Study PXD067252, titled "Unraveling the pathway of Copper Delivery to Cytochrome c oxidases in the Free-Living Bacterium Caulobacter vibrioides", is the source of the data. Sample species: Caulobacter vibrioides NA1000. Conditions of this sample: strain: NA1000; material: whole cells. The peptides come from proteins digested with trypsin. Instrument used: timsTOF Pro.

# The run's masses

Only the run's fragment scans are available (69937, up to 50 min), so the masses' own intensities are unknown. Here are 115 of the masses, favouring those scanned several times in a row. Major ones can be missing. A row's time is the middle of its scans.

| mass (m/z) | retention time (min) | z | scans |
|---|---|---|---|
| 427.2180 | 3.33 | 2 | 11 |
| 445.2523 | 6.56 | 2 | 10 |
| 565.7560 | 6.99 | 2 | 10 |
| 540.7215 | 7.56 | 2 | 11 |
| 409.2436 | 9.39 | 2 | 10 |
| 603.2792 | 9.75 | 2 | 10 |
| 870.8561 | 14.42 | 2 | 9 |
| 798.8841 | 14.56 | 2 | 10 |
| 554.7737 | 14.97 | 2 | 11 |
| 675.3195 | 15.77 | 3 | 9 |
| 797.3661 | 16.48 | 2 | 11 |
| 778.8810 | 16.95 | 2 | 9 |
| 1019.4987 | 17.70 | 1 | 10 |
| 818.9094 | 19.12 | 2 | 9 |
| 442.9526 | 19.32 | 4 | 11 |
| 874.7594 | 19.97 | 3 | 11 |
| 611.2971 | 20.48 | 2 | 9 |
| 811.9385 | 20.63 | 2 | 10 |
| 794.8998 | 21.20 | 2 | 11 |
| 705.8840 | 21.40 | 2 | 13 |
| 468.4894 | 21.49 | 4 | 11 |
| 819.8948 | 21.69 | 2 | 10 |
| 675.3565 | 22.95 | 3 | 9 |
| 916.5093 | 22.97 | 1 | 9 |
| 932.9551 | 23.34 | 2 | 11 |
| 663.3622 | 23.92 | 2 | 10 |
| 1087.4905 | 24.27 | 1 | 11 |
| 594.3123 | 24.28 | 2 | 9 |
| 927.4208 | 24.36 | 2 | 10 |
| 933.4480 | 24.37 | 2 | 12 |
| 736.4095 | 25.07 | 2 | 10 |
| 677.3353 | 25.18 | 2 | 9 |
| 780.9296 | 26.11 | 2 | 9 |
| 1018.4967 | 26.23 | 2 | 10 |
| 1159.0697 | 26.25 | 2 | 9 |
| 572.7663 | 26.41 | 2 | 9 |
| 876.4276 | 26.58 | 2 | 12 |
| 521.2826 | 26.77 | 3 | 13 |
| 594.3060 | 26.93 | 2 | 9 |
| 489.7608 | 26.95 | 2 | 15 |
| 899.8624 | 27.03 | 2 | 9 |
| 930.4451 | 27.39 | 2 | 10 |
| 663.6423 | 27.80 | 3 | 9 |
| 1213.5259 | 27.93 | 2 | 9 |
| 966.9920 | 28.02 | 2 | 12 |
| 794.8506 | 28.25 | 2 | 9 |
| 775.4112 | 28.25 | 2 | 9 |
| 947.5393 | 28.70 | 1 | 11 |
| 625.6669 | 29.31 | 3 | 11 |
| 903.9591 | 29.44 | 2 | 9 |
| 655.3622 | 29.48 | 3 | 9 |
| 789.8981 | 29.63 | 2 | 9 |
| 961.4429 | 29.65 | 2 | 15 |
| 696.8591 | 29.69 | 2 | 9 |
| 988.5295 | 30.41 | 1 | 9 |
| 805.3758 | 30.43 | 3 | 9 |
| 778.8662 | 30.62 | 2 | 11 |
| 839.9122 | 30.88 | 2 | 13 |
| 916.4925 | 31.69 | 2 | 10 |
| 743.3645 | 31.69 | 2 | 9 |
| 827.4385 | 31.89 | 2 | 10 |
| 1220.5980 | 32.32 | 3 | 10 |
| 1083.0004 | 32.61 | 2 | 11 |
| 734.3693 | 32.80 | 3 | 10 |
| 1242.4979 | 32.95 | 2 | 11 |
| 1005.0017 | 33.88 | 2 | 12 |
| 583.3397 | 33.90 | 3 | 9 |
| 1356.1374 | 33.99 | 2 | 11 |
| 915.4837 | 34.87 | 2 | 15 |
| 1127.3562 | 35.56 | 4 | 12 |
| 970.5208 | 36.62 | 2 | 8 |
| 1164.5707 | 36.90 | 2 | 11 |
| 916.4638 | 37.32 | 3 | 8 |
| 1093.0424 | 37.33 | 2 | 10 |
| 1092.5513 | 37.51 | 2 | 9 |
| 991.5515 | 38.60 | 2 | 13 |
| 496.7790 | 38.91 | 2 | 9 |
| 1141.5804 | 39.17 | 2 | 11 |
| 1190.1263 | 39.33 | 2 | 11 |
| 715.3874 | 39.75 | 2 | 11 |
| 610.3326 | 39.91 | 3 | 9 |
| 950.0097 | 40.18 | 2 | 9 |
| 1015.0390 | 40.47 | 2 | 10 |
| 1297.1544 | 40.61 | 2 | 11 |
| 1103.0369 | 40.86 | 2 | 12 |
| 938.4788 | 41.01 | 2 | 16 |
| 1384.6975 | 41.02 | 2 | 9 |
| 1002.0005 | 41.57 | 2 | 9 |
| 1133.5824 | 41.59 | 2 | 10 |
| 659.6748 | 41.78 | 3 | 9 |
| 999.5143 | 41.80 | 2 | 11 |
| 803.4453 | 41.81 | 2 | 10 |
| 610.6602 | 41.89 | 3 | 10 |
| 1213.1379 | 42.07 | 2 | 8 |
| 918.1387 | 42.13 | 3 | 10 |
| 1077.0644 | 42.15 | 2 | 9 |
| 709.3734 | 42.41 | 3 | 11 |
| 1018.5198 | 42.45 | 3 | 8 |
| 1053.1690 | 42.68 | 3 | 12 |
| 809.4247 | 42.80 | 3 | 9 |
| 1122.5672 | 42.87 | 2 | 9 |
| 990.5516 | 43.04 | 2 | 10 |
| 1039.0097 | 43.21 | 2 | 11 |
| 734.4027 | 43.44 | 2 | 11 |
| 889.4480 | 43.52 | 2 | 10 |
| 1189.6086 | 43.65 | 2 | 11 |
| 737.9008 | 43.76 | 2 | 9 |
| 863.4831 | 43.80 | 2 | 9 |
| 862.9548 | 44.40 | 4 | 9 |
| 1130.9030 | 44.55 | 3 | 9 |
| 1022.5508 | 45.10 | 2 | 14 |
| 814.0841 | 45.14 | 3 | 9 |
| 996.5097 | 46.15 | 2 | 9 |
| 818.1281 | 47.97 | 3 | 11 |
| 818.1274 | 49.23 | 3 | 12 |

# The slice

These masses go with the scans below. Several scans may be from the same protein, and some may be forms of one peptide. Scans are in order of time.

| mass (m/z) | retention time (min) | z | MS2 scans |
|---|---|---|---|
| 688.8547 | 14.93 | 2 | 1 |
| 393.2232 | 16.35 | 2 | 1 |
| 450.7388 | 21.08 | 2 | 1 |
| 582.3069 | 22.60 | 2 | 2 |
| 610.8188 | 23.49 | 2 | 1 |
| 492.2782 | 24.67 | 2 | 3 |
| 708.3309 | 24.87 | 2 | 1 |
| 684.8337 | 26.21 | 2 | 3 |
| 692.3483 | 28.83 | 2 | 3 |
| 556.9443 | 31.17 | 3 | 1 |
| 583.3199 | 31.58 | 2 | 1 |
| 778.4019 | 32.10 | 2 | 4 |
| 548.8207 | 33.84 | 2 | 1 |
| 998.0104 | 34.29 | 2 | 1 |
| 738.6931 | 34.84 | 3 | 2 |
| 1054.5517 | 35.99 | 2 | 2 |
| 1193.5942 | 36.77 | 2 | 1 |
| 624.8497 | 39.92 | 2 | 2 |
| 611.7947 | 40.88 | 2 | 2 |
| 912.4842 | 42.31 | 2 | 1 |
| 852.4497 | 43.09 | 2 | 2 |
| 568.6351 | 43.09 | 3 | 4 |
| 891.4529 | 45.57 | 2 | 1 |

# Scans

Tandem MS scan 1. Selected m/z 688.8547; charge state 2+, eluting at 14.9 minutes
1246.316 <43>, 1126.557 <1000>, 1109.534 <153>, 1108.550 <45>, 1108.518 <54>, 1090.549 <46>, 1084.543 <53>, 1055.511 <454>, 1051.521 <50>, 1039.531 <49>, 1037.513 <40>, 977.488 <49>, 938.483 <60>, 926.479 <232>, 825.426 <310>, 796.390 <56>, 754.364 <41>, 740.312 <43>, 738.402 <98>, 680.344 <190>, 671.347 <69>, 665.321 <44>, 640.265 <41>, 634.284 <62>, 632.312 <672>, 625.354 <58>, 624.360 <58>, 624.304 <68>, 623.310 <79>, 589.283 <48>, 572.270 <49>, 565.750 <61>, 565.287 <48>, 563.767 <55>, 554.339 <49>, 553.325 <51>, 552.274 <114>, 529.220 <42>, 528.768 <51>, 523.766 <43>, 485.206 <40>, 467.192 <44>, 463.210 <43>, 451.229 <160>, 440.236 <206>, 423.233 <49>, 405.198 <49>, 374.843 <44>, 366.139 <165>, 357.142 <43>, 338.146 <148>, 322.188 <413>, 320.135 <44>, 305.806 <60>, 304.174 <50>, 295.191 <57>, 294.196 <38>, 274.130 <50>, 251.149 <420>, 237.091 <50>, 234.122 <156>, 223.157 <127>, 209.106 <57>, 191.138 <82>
Putative peptide: IHAETSNAIHGAR
Posterior probability: 0.99
Also possible: -
Assigned peaks: a2 (223.157); b2 (251.149); a3 (294.196); b3-H2O (304.174); int. HAE-H2O (320.135); b3 (322.188); int. HAE (338.146); a4 (423.233); y4 (440.236); b4 (451.229); b10-H2O++ (528.768); b5 (552.274); y5 (553.325); y12-H2O++ (623.310); y6 (624.360); y12++ (632.312); prec-NH3++ (680.344); y7 (738.402); y8 (825.426); y9 (926.479); y10-H2O (1037.513); y10 (1055.511); y11-H2O (1108.550); y11-NH3 (1109.534); y11 (1126.557)

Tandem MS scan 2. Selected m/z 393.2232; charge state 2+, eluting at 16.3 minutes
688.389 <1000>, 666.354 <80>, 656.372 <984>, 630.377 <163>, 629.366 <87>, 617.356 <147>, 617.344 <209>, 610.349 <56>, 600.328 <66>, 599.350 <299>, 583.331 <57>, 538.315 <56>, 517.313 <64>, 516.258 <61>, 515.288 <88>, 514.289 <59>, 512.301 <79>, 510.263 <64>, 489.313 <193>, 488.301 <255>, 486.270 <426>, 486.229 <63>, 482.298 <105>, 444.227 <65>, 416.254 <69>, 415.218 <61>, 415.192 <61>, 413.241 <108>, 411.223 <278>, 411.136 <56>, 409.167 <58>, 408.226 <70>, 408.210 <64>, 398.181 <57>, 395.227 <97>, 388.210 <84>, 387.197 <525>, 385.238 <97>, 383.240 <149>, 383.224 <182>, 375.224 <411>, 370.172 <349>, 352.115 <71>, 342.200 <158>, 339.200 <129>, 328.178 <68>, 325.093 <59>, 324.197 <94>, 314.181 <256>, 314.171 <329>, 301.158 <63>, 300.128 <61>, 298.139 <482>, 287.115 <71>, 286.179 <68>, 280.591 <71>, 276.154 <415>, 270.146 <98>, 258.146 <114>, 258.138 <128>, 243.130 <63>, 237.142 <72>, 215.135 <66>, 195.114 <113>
Putative peptide: PAEIVEK
Posterior probability: 0.98
Also possible: -
Assigned peaks: y2-H2O (258.146); a3 (270.146); y2 (276.154); b3 (298.139); int. AEI (314.171); int. EIV (342.200); y3 (375.224); b4 (411.223); int. AEIV (413.241); y4 (488.301); y5-NH3 (600.328); y5 (617.356); y6 (688.389)

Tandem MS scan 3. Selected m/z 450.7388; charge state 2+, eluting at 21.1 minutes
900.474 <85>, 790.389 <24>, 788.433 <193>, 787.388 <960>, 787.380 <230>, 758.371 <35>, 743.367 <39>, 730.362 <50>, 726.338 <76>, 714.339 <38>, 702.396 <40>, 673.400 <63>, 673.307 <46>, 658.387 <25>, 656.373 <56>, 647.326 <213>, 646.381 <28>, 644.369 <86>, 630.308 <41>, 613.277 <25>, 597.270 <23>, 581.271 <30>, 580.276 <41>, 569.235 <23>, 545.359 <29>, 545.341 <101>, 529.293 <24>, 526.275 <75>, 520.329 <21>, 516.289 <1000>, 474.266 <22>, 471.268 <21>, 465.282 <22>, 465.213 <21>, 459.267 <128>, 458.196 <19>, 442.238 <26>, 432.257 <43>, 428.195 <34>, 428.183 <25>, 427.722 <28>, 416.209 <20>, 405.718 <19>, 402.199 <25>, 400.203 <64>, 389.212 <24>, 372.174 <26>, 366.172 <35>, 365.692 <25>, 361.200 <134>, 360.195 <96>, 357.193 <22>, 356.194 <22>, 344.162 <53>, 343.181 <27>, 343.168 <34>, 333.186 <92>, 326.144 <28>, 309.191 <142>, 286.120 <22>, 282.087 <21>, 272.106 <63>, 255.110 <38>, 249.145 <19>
Putative peptide: IGT(-18.01)MGVNAR
Posterior probability: 0.90
Also possible: -
Assigned peaks: int. GT(-18.01)M (272.106); y3-NH3 (343.168); y3 (360.195); y7++ (365.692); y4-NH3 (442.238); y4 (459.267); y5 (516.289); y6-NH3 (630.308); y6 (647.326); y7 (730.362); y8 (787.388); prec (900.474)

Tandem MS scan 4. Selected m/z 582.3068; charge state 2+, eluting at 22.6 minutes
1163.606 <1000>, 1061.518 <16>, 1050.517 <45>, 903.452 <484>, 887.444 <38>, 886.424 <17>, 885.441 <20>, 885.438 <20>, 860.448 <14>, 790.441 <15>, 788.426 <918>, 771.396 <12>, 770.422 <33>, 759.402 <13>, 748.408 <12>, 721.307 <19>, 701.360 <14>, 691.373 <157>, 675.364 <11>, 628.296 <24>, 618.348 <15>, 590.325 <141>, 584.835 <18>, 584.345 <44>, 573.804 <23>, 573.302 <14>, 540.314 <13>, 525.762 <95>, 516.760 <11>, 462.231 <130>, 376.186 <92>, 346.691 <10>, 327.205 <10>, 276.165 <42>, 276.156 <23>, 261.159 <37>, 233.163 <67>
Putative peptide: LFDPTKGETR
Posterior probability: 0.99
Also possible: -
Assigned peaks: a2 (233.163); b2 (261.159); y2 (276.165); b3 (376.186); y4 (462.231); y9-H2O++ (516.760); y9++ (525.762); prec-H2O++ (573.302); y5 (590.325); y6 (691.373); b7 (759.402); y7-H2O (770.422); y7-NH3 (771.396); y7 (788.426); y8-H2O (885.441); y8-NH3 (886.424); y8 (903.452); y9 (1050.517); prec (1163.606)

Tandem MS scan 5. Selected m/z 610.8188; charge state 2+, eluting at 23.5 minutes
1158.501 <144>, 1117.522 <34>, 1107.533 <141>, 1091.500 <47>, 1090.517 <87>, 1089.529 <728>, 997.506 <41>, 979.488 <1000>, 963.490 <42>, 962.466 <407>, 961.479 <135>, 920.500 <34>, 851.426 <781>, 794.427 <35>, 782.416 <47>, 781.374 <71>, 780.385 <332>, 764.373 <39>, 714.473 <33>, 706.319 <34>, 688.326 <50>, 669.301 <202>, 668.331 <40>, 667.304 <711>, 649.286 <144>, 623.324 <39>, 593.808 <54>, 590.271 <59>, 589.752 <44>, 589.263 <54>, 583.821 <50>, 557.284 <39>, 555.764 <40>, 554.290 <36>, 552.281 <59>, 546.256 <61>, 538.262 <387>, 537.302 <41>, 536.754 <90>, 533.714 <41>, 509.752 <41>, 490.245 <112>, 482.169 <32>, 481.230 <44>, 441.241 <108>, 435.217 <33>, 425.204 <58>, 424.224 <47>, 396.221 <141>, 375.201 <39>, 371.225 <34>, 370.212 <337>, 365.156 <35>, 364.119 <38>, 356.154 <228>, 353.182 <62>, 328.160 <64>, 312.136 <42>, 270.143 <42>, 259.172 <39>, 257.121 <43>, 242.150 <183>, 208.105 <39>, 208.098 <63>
Putative peptide: IQQAIEYEAR
Posterior probability: 0.99
Also possible: -
Assigned peaks: b2 (242.150); int. QQA (328.160); b3-NH3 (353.182); b3 (370.212); y3 (375.201); b4-NH3 (424.224); b4 (441.241); y8++ (490.245); b5-NH3 (537.302); y4 (538.262); y5-H2O (649.286); y5 (667.304); y6 (780.385); y7 (851.426); y8-H2O (961.479); y8-NH3 (962.466); y8 (979.488); y9-H2O (1089.529); y9-NH3 (1090.517); y9 (1107.533)

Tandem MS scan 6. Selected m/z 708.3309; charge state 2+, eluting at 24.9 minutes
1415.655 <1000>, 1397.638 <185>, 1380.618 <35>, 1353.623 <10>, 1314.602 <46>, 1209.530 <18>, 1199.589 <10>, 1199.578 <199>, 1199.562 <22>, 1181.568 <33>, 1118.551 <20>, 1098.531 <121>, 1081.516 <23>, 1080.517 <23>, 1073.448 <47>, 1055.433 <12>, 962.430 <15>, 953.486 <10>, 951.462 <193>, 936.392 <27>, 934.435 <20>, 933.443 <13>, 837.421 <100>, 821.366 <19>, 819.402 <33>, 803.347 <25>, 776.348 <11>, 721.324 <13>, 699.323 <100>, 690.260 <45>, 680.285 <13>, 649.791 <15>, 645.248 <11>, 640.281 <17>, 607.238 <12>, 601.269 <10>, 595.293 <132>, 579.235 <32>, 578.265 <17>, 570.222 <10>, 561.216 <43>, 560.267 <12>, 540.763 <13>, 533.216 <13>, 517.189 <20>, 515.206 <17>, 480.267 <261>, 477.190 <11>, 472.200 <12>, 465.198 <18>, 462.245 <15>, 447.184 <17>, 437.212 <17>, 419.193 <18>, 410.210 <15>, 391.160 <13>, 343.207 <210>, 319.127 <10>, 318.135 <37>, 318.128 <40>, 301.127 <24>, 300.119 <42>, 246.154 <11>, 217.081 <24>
Putative peptide: TDTFNELDHPAR
Posterior probability: 0.99
Also possible: -
Assigned peaks: b2 (217.081); y2 (246.154); b3-H2O (300.119); b3 (318.128); y3 (343.207); int. FNE (391.160); y7-H2O++ (410.210); b4-H2O (447.184); b4 (465.198); int. NELD (472.200); y4 (480.267); y9-H2O++ (540.763); y5-NH3 (578.265); b5 (579.235); y5 (595.293); prec-H2O++ (699.323); b7-H2O (803.347); y7-H2O (819.402); b7 (821.366); y7 (837.421); y8-H2O (933.443); y8-NH3 (934.435); b8 (936.392); y8 (951.462); b9-H2O (1055.433); b9 (1073.448); y9-H2O (1080.517); y9-H2O 13C (1081.516); y9 (1098.531); y10-H2O (1181.568); y10 (1199.578); y11 (1314.602); prec (1415.655)

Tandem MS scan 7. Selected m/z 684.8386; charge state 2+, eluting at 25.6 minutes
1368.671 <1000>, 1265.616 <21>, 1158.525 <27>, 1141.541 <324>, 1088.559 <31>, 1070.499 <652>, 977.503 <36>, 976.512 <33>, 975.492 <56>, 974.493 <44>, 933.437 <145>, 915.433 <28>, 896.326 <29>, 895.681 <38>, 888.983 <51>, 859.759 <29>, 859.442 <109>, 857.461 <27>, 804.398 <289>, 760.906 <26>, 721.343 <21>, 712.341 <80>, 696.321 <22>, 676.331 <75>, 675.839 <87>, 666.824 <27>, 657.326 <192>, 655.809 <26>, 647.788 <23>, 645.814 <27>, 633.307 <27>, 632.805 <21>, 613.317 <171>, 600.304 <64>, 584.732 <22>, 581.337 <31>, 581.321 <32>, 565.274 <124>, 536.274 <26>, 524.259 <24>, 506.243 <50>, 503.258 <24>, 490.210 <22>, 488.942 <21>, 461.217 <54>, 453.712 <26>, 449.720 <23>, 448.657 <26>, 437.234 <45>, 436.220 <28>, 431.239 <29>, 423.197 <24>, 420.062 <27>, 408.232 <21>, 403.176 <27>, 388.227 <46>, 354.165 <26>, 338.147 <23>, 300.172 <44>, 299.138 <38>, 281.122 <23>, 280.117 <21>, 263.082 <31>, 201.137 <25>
Putative peptide: NLAHEFGPDNVR
Posterior probability: 0.99
Also possible: -
Assigned peaks: int. AHE (338.147); y3 (388.227); y4 (503.258); b5 (565.274); y5 (600.304); y6 (657.326); prec-H2O++ (675.839); prec-NH3++ (676.331); b6 (712.341); y7 (804.398); y8-H2O (915.433); y8 (933.437); y9 (1070.499); y10 (1141.541); prec (1368.671)

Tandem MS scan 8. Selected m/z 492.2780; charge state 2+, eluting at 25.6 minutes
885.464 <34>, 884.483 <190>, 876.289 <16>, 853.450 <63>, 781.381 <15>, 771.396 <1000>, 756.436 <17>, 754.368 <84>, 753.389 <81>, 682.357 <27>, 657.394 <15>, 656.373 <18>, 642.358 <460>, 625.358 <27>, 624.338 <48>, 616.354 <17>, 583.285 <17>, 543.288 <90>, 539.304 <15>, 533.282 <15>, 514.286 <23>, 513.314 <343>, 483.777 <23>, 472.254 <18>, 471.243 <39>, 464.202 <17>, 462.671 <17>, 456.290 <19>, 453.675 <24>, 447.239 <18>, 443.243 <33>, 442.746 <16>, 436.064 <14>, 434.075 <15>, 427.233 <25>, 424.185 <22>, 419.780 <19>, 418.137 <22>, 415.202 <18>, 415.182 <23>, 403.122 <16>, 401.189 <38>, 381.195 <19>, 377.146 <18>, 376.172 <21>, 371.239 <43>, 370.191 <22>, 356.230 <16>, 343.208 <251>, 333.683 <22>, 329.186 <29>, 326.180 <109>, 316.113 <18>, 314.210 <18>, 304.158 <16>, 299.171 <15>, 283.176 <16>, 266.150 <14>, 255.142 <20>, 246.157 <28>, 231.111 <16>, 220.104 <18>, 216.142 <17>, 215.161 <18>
Putative peptide: VLEEGLPAR
Posterior probability: 0.99
Also possible: -
Assigned peaks: y2 (246.157); a3 (314.210); int. EEG (316.113); y3-NH3 (326.180); y3 (343.208); y8++ (442.746); y4 (456.290); b4 (471.243); y5 (513.314); y6 (642.358); y7-H2O (753.389); y7-NH3 (754.368); y7 (771.396); y8 (884.483)

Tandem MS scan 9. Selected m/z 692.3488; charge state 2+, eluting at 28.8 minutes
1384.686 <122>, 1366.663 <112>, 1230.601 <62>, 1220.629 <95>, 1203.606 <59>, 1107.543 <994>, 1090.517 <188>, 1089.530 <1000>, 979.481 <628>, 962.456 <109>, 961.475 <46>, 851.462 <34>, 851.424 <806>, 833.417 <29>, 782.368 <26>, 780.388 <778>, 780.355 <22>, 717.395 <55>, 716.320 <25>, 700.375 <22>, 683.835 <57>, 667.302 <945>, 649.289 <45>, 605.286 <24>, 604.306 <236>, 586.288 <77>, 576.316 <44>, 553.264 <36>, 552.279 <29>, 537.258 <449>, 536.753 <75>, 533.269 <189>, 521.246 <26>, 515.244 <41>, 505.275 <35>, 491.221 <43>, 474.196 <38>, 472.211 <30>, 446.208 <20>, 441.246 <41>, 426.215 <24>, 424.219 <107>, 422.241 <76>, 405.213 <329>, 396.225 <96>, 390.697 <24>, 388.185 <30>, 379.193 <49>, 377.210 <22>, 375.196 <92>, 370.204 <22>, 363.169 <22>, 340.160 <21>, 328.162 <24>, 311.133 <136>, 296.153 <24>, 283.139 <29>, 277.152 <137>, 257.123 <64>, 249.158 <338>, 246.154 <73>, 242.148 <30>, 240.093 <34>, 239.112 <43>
Relative to scan 5, the neutral mass is about 163.06 Da heavier. The peaks in common include scan 5's y3, y5, y6, y7, y8 and y9. Moved by the same mass: scan 5's b2 to 405.213 (b3 here), b3 to 533.269 (b4 here), b4 to 604.306 (b5 here).
Putative peptide: YIQQAIEYEAR
Posterior probability: 0.99
Also possible: -
Assigned peaks: int. IQ (242.148); y2 (246.154); a2 (249.158); int. QQ (257.123); b2 (277.152); int. QQA (328.162); int. IQQ (370.204); y3 (375.196); b3-NH3 (388.185); y6++ (390.697); b3 (405.213); y7++ (426.215); int. IQQA (441.246); a4 (505.275); b4 (533.269); a5 (576.316); b5 (604.306); y5-H2O (649.289); y5 (667.302); prec-NH3++ (683.835); b6 (717.395); y6 (780.388); y7-H2O (833.417); y7 (851.424); y8-H2O (961.475); y8-NH3 (962.456); y8 (979.481); y9-H2O (1089.530); y9-NH3 (1090.517); y9 (1107.543); y10-NH3 (1203.606); y10 (1220.629)

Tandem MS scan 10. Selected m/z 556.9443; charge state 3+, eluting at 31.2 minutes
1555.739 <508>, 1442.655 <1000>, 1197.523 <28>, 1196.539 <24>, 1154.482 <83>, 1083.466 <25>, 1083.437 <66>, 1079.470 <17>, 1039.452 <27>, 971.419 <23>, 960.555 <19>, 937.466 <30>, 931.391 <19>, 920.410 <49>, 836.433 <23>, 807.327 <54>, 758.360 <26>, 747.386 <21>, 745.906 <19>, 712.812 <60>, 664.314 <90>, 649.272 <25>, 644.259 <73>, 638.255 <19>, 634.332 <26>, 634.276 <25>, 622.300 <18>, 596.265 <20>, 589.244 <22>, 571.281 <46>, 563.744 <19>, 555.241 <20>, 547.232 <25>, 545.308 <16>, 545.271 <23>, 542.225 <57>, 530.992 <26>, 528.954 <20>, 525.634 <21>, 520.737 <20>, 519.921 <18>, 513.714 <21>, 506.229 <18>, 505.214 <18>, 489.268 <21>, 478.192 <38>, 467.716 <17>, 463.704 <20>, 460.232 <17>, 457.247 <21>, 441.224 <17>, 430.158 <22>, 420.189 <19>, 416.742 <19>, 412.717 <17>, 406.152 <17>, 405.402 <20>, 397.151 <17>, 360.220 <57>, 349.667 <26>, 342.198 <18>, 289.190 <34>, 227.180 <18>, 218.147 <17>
Putative peptide: IIDADRADYFEAAAK
Posterior probability: 0.98
Also possible: -
Assigned peaks: y2 (218.147); b2 (227.180); y3 (289.190); b3 (342.198); y4 (360.220); y5 (489.268); y10++ (571.281); y12++ (664.314); y13-H2O++ (712.812); y13 (1442.655); y14 (1555.739)

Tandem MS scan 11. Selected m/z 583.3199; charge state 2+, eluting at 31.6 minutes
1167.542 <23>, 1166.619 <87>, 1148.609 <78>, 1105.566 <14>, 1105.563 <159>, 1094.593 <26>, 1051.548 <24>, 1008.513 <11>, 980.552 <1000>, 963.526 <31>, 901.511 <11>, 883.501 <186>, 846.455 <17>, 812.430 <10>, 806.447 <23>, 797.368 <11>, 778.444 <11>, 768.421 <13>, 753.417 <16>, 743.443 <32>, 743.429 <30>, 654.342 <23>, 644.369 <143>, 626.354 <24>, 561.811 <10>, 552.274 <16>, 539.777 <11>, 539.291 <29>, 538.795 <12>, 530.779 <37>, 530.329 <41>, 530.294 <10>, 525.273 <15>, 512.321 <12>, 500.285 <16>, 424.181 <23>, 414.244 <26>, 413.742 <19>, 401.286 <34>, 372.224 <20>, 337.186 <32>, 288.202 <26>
Putative peptide: ANPGT(-18.01)VNELLR
Posterior probability: 0.90
Also possible: -
Assigned peaks: y2 (288.202); int. PGT(-18.01)V (337.186); y6++ (372.224); y3 (401.286); y7++ (413.742); y4-H2O (512.321); y4 (530.329); y10-H2O++ (538.795); y10-NH3++ (539.291); y5-H2O (626.354); y5 (644.369); y6 (743.443); y8 (883.501); y9-NH3 (963.526); y9 (980.552); y10 (1094.593)

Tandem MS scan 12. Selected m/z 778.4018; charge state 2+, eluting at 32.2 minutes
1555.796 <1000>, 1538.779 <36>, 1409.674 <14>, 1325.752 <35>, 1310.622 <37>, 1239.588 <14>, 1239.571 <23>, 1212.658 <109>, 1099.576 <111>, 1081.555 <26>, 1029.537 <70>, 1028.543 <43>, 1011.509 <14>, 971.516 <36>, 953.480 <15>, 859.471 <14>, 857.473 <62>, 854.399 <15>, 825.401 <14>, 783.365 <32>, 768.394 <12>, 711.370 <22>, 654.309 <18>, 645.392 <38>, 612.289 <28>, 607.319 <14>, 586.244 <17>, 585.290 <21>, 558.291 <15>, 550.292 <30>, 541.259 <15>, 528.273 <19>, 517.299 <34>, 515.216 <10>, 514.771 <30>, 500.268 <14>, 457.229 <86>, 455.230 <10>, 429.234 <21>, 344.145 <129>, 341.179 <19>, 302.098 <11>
Putative peptide: DDLIAGNPDKAEAVK
Posterior probability: 0.99
Also possible: -
Assigned peaks: b3 (344.145); y8++ (429.234); b4 (457.229); y5-NH3 (500.268); y10++ (514.771); y5 (517.299); b5 (528.273); int. PDKAE (541.259); y11++ (550.292); b6 (585.290); y6 (645.392); y8 (857.473); y9 (971.516); y10-NH3 (1011.509); y10 (1028.543); y11-H2O (1081.555); y11 (1099.576); y12 (1212.658); b12 (1239.588); b13 (1310.622); y13 (1325.752); b14 (1409.674); prec (1555.796)

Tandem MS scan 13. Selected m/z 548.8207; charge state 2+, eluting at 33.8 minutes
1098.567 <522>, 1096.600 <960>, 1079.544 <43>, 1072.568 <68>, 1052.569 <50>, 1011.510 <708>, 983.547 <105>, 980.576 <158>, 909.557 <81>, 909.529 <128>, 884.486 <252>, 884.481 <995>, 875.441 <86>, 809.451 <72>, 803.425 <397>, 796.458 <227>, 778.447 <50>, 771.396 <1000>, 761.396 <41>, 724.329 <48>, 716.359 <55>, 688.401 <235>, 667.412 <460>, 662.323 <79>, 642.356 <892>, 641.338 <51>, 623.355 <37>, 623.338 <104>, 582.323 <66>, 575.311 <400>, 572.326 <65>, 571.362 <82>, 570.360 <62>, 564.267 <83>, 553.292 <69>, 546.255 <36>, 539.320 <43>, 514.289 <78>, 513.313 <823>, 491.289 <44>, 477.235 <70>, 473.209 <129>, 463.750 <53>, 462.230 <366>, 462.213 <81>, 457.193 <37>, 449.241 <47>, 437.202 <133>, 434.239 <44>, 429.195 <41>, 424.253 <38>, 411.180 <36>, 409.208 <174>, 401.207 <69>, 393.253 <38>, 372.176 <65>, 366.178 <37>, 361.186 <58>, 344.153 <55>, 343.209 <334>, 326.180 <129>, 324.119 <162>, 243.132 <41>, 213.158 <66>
Compared with scan 8, the neutral mass is about 113.09 Da heavier. The peaks in common include scan 8's y3, y5, y6, y7 and y8.
Putative peptide: LVLEEGLPAR
Posterior probability: 0.99
Also possible: -
Assigned peaks: b2 (213.158); y3-NH3 (326.180); y3 (343.209); int. LEE (372.176); int. LEEG (429.195); y5 (513.313); b6-H2O (623.338); y6 (642.356); y7 (771.396); y8 (884.481); y9 (983.547)

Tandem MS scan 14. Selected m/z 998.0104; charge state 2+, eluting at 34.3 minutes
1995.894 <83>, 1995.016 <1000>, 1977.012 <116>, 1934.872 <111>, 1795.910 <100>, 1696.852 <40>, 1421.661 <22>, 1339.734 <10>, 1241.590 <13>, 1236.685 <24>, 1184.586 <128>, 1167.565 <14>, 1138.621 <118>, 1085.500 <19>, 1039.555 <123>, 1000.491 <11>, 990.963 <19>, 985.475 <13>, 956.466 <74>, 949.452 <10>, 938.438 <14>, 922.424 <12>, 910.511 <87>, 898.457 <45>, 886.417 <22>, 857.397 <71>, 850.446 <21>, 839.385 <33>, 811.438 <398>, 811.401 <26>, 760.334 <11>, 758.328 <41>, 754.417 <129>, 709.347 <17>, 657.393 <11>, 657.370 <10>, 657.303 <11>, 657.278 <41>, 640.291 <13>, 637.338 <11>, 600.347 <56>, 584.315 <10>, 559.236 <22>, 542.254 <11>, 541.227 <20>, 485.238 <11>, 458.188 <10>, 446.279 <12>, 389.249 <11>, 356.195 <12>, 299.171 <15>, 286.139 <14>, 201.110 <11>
Putative peptide: AQVGEGDTVVEVGPGPGGLTR
Posterior probability: 0.99
Also possible: -
Assigned peaks: int. VGE (286.139); b3 (299.171); b4 (356.195); y3 (389.249); y4 (446.279); b5 (485.238); b6 (542.254); y6 (600.347); b7 (657.278); y7 (657.370); y8 (754.417); b8 (758.328); y17-H2O++ (811.401); y9 (811.438); b9-H2O (839.385); b9 (857.397); y19++ (898.457); y10 (910.511); b10 (956.466); y11 (1039.555); b11 (1085.500); y12 (1138.621); b12-NH3 (1167.565); b12 (1184.586); b13 (1241.590); y18 (1696.852); y19 (1795.910); prec (1995.016)

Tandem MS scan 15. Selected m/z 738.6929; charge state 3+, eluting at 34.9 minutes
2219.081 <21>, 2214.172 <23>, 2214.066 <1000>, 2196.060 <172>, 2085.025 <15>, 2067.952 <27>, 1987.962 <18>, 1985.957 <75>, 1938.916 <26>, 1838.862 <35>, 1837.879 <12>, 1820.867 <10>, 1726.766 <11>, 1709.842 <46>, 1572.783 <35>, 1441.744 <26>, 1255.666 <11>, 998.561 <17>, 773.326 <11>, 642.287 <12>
Putative peptide: EVFEHMWAGEGRPAEIVEK
Posterior probability: 0.99
Also possible: -
Assigned peaks: b5 (642.287); b6 (773.326); y9 (998.561); y12 (1255.666); y13 (1441.744); y14 (1572.783); y15 (1709.842); b15 (1726.766); y16-H2O (1820.867); b17 (1938.916); y17 (1985.957); b18 (2067.952); y18 (2085.025); prec (2214.066)

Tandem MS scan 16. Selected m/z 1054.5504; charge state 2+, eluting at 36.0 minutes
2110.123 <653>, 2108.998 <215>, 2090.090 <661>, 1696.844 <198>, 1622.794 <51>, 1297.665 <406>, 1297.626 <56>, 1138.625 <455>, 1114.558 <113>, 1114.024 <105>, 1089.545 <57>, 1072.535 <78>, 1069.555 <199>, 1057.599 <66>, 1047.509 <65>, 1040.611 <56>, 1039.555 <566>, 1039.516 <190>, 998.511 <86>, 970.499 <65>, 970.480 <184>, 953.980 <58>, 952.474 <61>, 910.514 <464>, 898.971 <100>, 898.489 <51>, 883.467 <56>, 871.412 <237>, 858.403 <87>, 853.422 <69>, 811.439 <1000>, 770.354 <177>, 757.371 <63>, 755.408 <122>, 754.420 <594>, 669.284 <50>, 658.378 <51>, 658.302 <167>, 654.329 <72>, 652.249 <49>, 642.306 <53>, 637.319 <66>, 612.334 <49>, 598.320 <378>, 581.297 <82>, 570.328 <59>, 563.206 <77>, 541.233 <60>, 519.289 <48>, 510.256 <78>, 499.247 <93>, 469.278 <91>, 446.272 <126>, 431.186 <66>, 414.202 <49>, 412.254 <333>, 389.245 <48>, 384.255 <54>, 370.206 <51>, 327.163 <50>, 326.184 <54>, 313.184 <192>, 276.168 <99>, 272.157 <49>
Compared with scan 14, this peptide measures about 113.08 Da heavier. The peaks in common include scan 14's y3, y4, y8, y9, y10, y11, y12 and y18. Moved by the same mass: scan 14's b3 to 412.254 (b4 here), b4 to 469.278 (b5 here), b5 to 598.320 (b6 here), b7 to 770.354 (b8 here), b8 to 871.412 (b9 here).
Putative peptide: LAQVGEGDTVVEVGPGPGGLTR
Posterior probability: 0.99
Also possible: -
Assigned peaks: y2 (276.168); b3 (313.184); y3 (389.245); b4 (412.254); y4 (446.272); b5 (469.278); a6 (570.328); b6-NH3 (581.297); b6 (598.320); b7-H2O (637.319); y8 (754.420); b8 (770.354); y9 (811.439); b9 (871.412); y10 (910.514); b10-H2O (952.474); y20-NH3++ (953.980); b10 (970.480); y11 (1039.555); b11 (1069.555); y12 (1138.625); b13 (1297.665); y17-NH3 (1622.794); y18 (1696.844)

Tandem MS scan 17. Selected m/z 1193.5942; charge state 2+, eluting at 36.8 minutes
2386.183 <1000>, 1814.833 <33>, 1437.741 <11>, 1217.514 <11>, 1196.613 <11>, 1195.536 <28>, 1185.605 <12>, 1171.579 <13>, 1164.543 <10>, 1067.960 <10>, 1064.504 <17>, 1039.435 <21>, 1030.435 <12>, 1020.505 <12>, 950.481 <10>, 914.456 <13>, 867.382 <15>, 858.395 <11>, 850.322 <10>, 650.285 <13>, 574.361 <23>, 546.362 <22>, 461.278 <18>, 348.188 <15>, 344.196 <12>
Putative peptide: FTVLLPGQTEHVDVTC(+57.02)TGGQAR
Posterior probability: 0.60
Also possible: -
Assigned peaks: b4 (461.278); a5 (546.362); b5 (574.361); y16++ (858.395); b13 (1437.741); prec (2386.183)

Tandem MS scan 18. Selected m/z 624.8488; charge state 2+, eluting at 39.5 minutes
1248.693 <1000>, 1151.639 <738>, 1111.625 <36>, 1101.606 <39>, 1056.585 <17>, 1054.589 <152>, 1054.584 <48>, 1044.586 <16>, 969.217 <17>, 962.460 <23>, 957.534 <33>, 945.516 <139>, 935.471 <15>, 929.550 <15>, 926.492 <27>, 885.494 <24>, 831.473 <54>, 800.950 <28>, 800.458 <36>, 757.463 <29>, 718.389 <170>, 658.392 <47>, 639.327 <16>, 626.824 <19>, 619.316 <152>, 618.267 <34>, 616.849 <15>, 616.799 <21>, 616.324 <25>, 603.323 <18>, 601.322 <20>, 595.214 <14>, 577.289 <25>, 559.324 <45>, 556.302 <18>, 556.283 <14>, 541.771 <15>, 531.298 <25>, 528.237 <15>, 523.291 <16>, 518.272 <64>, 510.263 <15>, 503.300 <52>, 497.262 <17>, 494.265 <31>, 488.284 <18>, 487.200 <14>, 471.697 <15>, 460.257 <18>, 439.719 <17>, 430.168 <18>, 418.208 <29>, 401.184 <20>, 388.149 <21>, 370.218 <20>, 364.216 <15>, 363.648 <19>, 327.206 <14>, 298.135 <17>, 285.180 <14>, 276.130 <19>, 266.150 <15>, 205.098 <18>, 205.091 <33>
Putative peptide: PPPAEVVAALER
Posterior probability: 0.99
Also possible: -
Assigned peaks: int. PPA (266.150); y4 (488.284); int. PPAEV (494.265); y5 (559.324); y6 (658.392); y7 (757.463); y9 (957.534); y10 (1054.589); b11-H2O (1056.585); y11 (1151.639); prec (1248.693)

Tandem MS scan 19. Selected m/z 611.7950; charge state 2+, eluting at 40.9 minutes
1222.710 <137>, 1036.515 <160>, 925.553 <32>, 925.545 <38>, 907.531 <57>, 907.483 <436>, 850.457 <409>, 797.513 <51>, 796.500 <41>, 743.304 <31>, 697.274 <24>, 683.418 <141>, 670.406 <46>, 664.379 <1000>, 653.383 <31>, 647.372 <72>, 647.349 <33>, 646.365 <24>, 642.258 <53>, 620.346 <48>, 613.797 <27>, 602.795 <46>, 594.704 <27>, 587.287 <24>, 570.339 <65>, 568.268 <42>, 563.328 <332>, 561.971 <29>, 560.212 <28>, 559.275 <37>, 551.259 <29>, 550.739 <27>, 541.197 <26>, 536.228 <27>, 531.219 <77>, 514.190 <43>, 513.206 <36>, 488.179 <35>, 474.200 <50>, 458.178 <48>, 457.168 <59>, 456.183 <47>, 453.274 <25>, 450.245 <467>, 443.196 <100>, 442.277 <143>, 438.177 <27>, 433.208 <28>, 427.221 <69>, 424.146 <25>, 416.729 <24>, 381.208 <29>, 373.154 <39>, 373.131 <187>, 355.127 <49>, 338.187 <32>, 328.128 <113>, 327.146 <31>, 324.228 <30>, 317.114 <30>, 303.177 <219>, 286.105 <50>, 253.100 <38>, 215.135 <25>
Putative peptide: DAEGWTLFGAR
Posterior probability: 0.99
Also possible: -
Assigned peaks: y3 (303.177); b4-H2O (355.127); b4 (373.131); y7-H2O++ (416.729); y4 (450.245); int. EGWT (474.200); b5-H2O (541.197); y5 (563.328); prec-H2O++ (602.795); b6-H2O (642.258); y6-H2O (646.365); y6-NH3 (647.349); y6 (664.379); y7 (850.457); y8 (907.483); y9 (1036.515)

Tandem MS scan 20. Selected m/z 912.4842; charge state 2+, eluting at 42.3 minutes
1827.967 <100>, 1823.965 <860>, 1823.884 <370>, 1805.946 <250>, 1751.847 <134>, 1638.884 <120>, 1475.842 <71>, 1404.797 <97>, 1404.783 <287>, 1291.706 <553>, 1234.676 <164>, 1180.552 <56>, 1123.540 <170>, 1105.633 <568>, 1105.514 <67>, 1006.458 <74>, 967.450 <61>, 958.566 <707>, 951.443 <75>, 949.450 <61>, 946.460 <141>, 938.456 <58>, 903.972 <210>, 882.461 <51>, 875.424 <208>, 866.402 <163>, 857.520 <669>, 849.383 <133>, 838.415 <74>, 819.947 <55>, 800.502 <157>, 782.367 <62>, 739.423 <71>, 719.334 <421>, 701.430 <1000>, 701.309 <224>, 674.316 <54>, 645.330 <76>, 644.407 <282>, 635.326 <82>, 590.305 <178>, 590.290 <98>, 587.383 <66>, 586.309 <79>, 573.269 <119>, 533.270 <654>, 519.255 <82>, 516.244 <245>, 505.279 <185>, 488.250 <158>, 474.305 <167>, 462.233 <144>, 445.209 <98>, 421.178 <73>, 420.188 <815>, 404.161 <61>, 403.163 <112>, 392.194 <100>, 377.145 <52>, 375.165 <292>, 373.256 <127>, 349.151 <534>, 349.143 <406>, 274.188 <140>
Putative peptide: ANYALGEFTGVGGLTVVR
Posterior probability: 0.99
Also possible: -
Assigned peaks: y2 (274.188); b3 (349.151); y3 (373.256); a4 (392.194); b4-NH3 (403.163); b4 (420.188); int. NYAL (462.233); y4 (474.305); a5 (505.279); b5-NH3 (516.244); b5 (533.270); b6-NH3 (573.269); y5 (587.383); b6 (590.290); y6 (644.407); y7 (701.430); b7 (719.334); y8 (800.502); y16++ (819.947); b8-NH3 (849.383); y9 (857.520); b8 (866.402); prec-NH3++ (903.972); b9-H2O (949.450); y10 (958.566); b9 (967.450); b10-H2O (1006.458); y11 (1105.633); b11 (1123.540); b12 (1180.552); y12 (1234.676); y13 (1291.706); y14 (1404.783); y16 (1638.884); prec (1823.965)

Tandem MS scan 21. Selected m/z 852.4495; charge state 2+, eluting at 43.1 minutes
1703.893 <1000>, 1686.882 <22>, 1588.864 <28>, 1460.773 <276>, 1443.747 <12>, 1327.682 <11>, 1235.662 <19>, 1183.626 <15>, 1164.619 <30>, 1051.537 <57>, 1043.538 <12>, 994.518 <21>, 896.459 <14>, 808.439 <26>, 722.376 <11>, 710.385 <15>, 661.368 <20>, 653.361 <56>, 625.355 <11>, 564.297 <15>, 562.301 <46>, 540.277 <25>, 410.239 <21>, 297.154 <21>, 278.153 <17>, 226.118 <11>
Putative peptide: DKPQALGWFVGQVMK
Posterior probability: 0.99
Also possible: -
Assigned peaks: b2-H2O (226.118); y2 (278.153); int. PQA (297.154); int. PQAL (410.239); b5 (540.277); y5 (562.301); b6 (653.361); y6 (661.368); b7 (710.385); y13-NH3++ (722.376); y7 (808.439); b8 (896.459); y8 (994.518); b9 (1043.538); y9 (1051.537); y10 (1164.619); y11 (1235.662); b12 (1327.682); y13-NH3 (1443.747); y13 (1460.773); y14 (1588.864); prec (1703.893)

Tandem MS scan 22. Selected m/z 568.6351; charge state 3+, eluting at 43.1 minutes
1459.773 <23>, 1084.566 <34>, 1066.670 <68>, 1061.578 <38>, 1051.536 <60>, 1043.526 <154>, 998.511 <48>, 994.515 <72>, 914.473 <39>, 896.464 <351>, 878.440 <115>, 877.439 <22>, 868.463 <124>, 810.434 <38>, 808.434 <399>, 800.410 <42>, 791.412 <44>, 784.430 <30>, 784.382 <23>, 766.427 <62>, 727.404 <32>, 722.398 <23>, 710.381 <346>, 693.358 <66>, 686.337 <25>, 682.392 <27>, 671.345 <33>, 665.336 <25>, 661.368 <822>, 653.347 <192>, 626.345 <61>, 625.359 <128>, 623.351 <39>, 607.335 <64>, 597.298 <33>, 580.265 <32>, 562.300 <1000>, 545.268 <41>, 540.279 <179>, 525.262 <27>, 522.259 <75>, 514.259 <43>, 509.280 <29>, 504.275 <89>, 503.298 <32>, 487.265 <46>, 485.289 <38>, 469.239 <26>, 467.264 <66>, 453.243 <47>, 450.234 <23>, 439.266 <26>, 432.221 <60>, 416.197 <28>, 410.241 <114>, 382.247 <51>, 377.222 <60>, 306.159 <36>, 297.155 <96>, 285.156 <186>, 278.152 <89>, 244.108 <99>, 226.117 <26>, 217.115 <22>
Same neutral mass as scan 21, at another charge and at about the same time. Shared peaks include that scan's b8, b9, y2, y5, y6, y7, y8 and y9.
Putative peptide: DKPQALGWFVGQVMK
Posterior probability: 0.99
Also possible: -
Assigned peaks: b2-H2O (226.117); int. GW (244.108); y2 (278.152); int. VGQ (285.156); int. PQA (297.155); y3 (377.222); int. PQAL (410.241); int. GQVM (416.197); int. FVGQ (432.221); b4 (469.239); y4-H2O (487.265); b5 (540.279); y5-NH3 (545.268); y5 (562.300); y6 (661.368); b7-NH3 (693.358); b7 (710.381); y7-NH3 (791.412); y7 (808.434); a8 (868.463); b8 (896.464); y8 (994.515); b9 (1043.526); y9 (1051.536)

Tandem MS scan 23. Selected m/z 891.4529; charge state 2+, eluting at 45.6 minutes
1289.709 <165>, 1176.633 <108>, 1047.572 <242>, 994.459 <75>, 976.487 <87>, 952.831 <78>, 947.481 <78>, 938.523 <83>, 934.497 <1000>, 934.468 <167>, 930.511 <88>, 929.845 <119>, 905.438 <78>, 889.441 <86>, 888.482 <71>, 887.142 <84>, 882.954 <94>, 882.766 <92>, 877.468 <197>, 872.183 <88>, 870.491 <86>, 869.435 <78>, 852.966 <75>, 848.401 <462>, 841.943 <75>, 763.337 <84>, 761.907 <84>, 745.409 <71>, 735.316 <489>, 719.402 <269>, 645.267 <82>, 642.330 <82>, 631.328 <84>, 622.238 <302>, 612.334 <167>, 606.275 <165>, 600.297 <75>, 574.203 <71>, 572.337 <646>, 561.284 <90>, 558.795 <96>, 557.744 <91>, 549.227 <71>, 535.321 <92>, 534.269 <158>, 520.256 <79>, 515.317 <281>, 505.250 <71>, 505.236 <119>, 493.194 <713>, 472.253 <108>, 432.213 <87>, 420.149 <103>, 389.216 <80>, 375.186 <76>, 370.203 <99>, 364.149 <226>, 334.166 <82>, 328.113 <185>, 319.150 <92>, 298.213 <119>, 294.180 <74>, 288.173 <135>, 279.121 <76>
Putative peptide: TDFEIEIGSAFGPLTGK
Posterior probability: 0.99
Also possible: -
Assigned peaks: b3 (364.149); b4 (493.194); y5 (515.317); y6 (572.337); b5 (606.275); y7 (719.402); b6 (735.316); b7 (848.401); y9 (877.468); y10 (934.497); y11 (1047.572); y12 (1176.633); y13 (1289.709)

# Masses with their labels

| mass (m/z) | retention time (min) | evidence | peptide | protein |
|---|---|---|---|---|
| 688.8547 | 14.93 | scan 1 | IHAETSNAIHGAR | iolE |
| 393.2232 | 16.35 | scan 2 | PAEIVEK | gatB |
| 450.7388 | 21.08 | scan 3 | IGT(-18.01)MGVNAR | Serine-pyruvate aminotransferase (A0A0H3CB84) |
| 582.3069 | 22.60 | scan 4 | LFDPTKGETR | gatB |
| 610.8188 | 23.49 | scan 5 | IQQAIEYEAR | gatB |
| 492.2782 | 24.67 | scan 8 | VLEEGLPAR | Serine-pyruvate aminotransferase (A0A0H3CB84) |
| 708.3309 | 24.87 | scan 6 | TDTFNELDHPAR | Serine-pyruvate aminotransferase (A0A0H3CB84) |
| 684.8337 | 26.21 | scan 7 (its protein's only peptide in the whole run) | NLAHEFGPDNVR | D-xylose 1-dehydrogenase (A0A0H3CCJ8) (rests on one peptide) |
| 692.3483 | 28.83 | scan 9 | YIQQAIEYEAR | gatB |
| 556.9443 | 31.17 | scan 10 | IIDADRADYFEAAAK | gatB |
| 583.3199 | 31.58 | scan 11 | ANPGT(-18.01)VNELLR | gatB |
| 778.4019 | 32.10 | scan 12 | DDLIAGNPDKAEAVK | gatB |
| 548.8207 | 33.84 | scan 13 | LVLEEGLPAR | Serine-pyruvate aminotransferase (A0A0H3CB84) |
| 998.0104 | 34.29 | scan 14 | AQVGEGDTVVEVGPGPGGLTR | rsmA |
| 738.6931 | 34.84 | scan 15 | EVFEHMWAGEGRPAEIVEK | gatB |
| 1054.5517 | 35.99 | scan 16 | LAQVGEGDTVVEVGPGPGGLTR | rsmA |
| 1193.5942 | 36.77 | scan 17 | FTVLLPGQTEHVDVTC(+57.02)TGGQAR (uncertain) | Uncharacterized protein (A0A0H3CDW3), if the peptide is right |
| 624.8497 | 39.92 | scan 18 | PPPAEVVAALER | rsmA |
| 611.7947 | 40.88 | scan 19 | DAEGWTLFGAR | iolE |
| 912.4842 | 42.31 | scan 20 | ANYALGEFTGVGGLTVVR | Uncharacterized protein (A0A0H3CDW3) |
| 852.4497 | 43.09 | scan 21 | DKPQALGWFVGQVMK | gatB |
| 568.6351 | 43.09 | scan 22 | DKPQALGWFVGQVMK | gatB |
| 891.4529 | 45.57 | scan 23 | TDFEIEIGSAFGPLTGK | Serine-pyruvate aminotransferase (A0A0H3CB84) |

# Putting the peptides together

- Scans 1 and 19: 2 peptides of Myo-inositol catabolism protein IolE (iolE, A0A0H3C7Q5). These scans cover residues 102-114 and 125-135 of its 299 residues.
- Scans 2, 4, 5, 9, 10, 11, 12, 15, 21 and 22: 9 peptides of Aspartyl/glutamyl-tRNA(Asn/Gln) amidotransferase subunit B (gatB, Q9A5L1). These scans cover residues 244-254, 272-281, 343-357, 412-430, 447-476 and 482-492 of its 498 residues.
- Scans 3, 6, 8, 13 and 23: 5 peptides of Serine-pyruvate aminotransferase (CCNA_02687, A0A0H3CB84). These scans cover residues 21-32, 300-309, 362-378 and 382-390 of its 426 residues.
- Scans 14, 16 and 18: 3 peptides of Ribosomal RNA small subunit methyltransferase A (rsmA, Q9A7N5). These scans cover residues 23-44 and 189-200 of its 258 residues.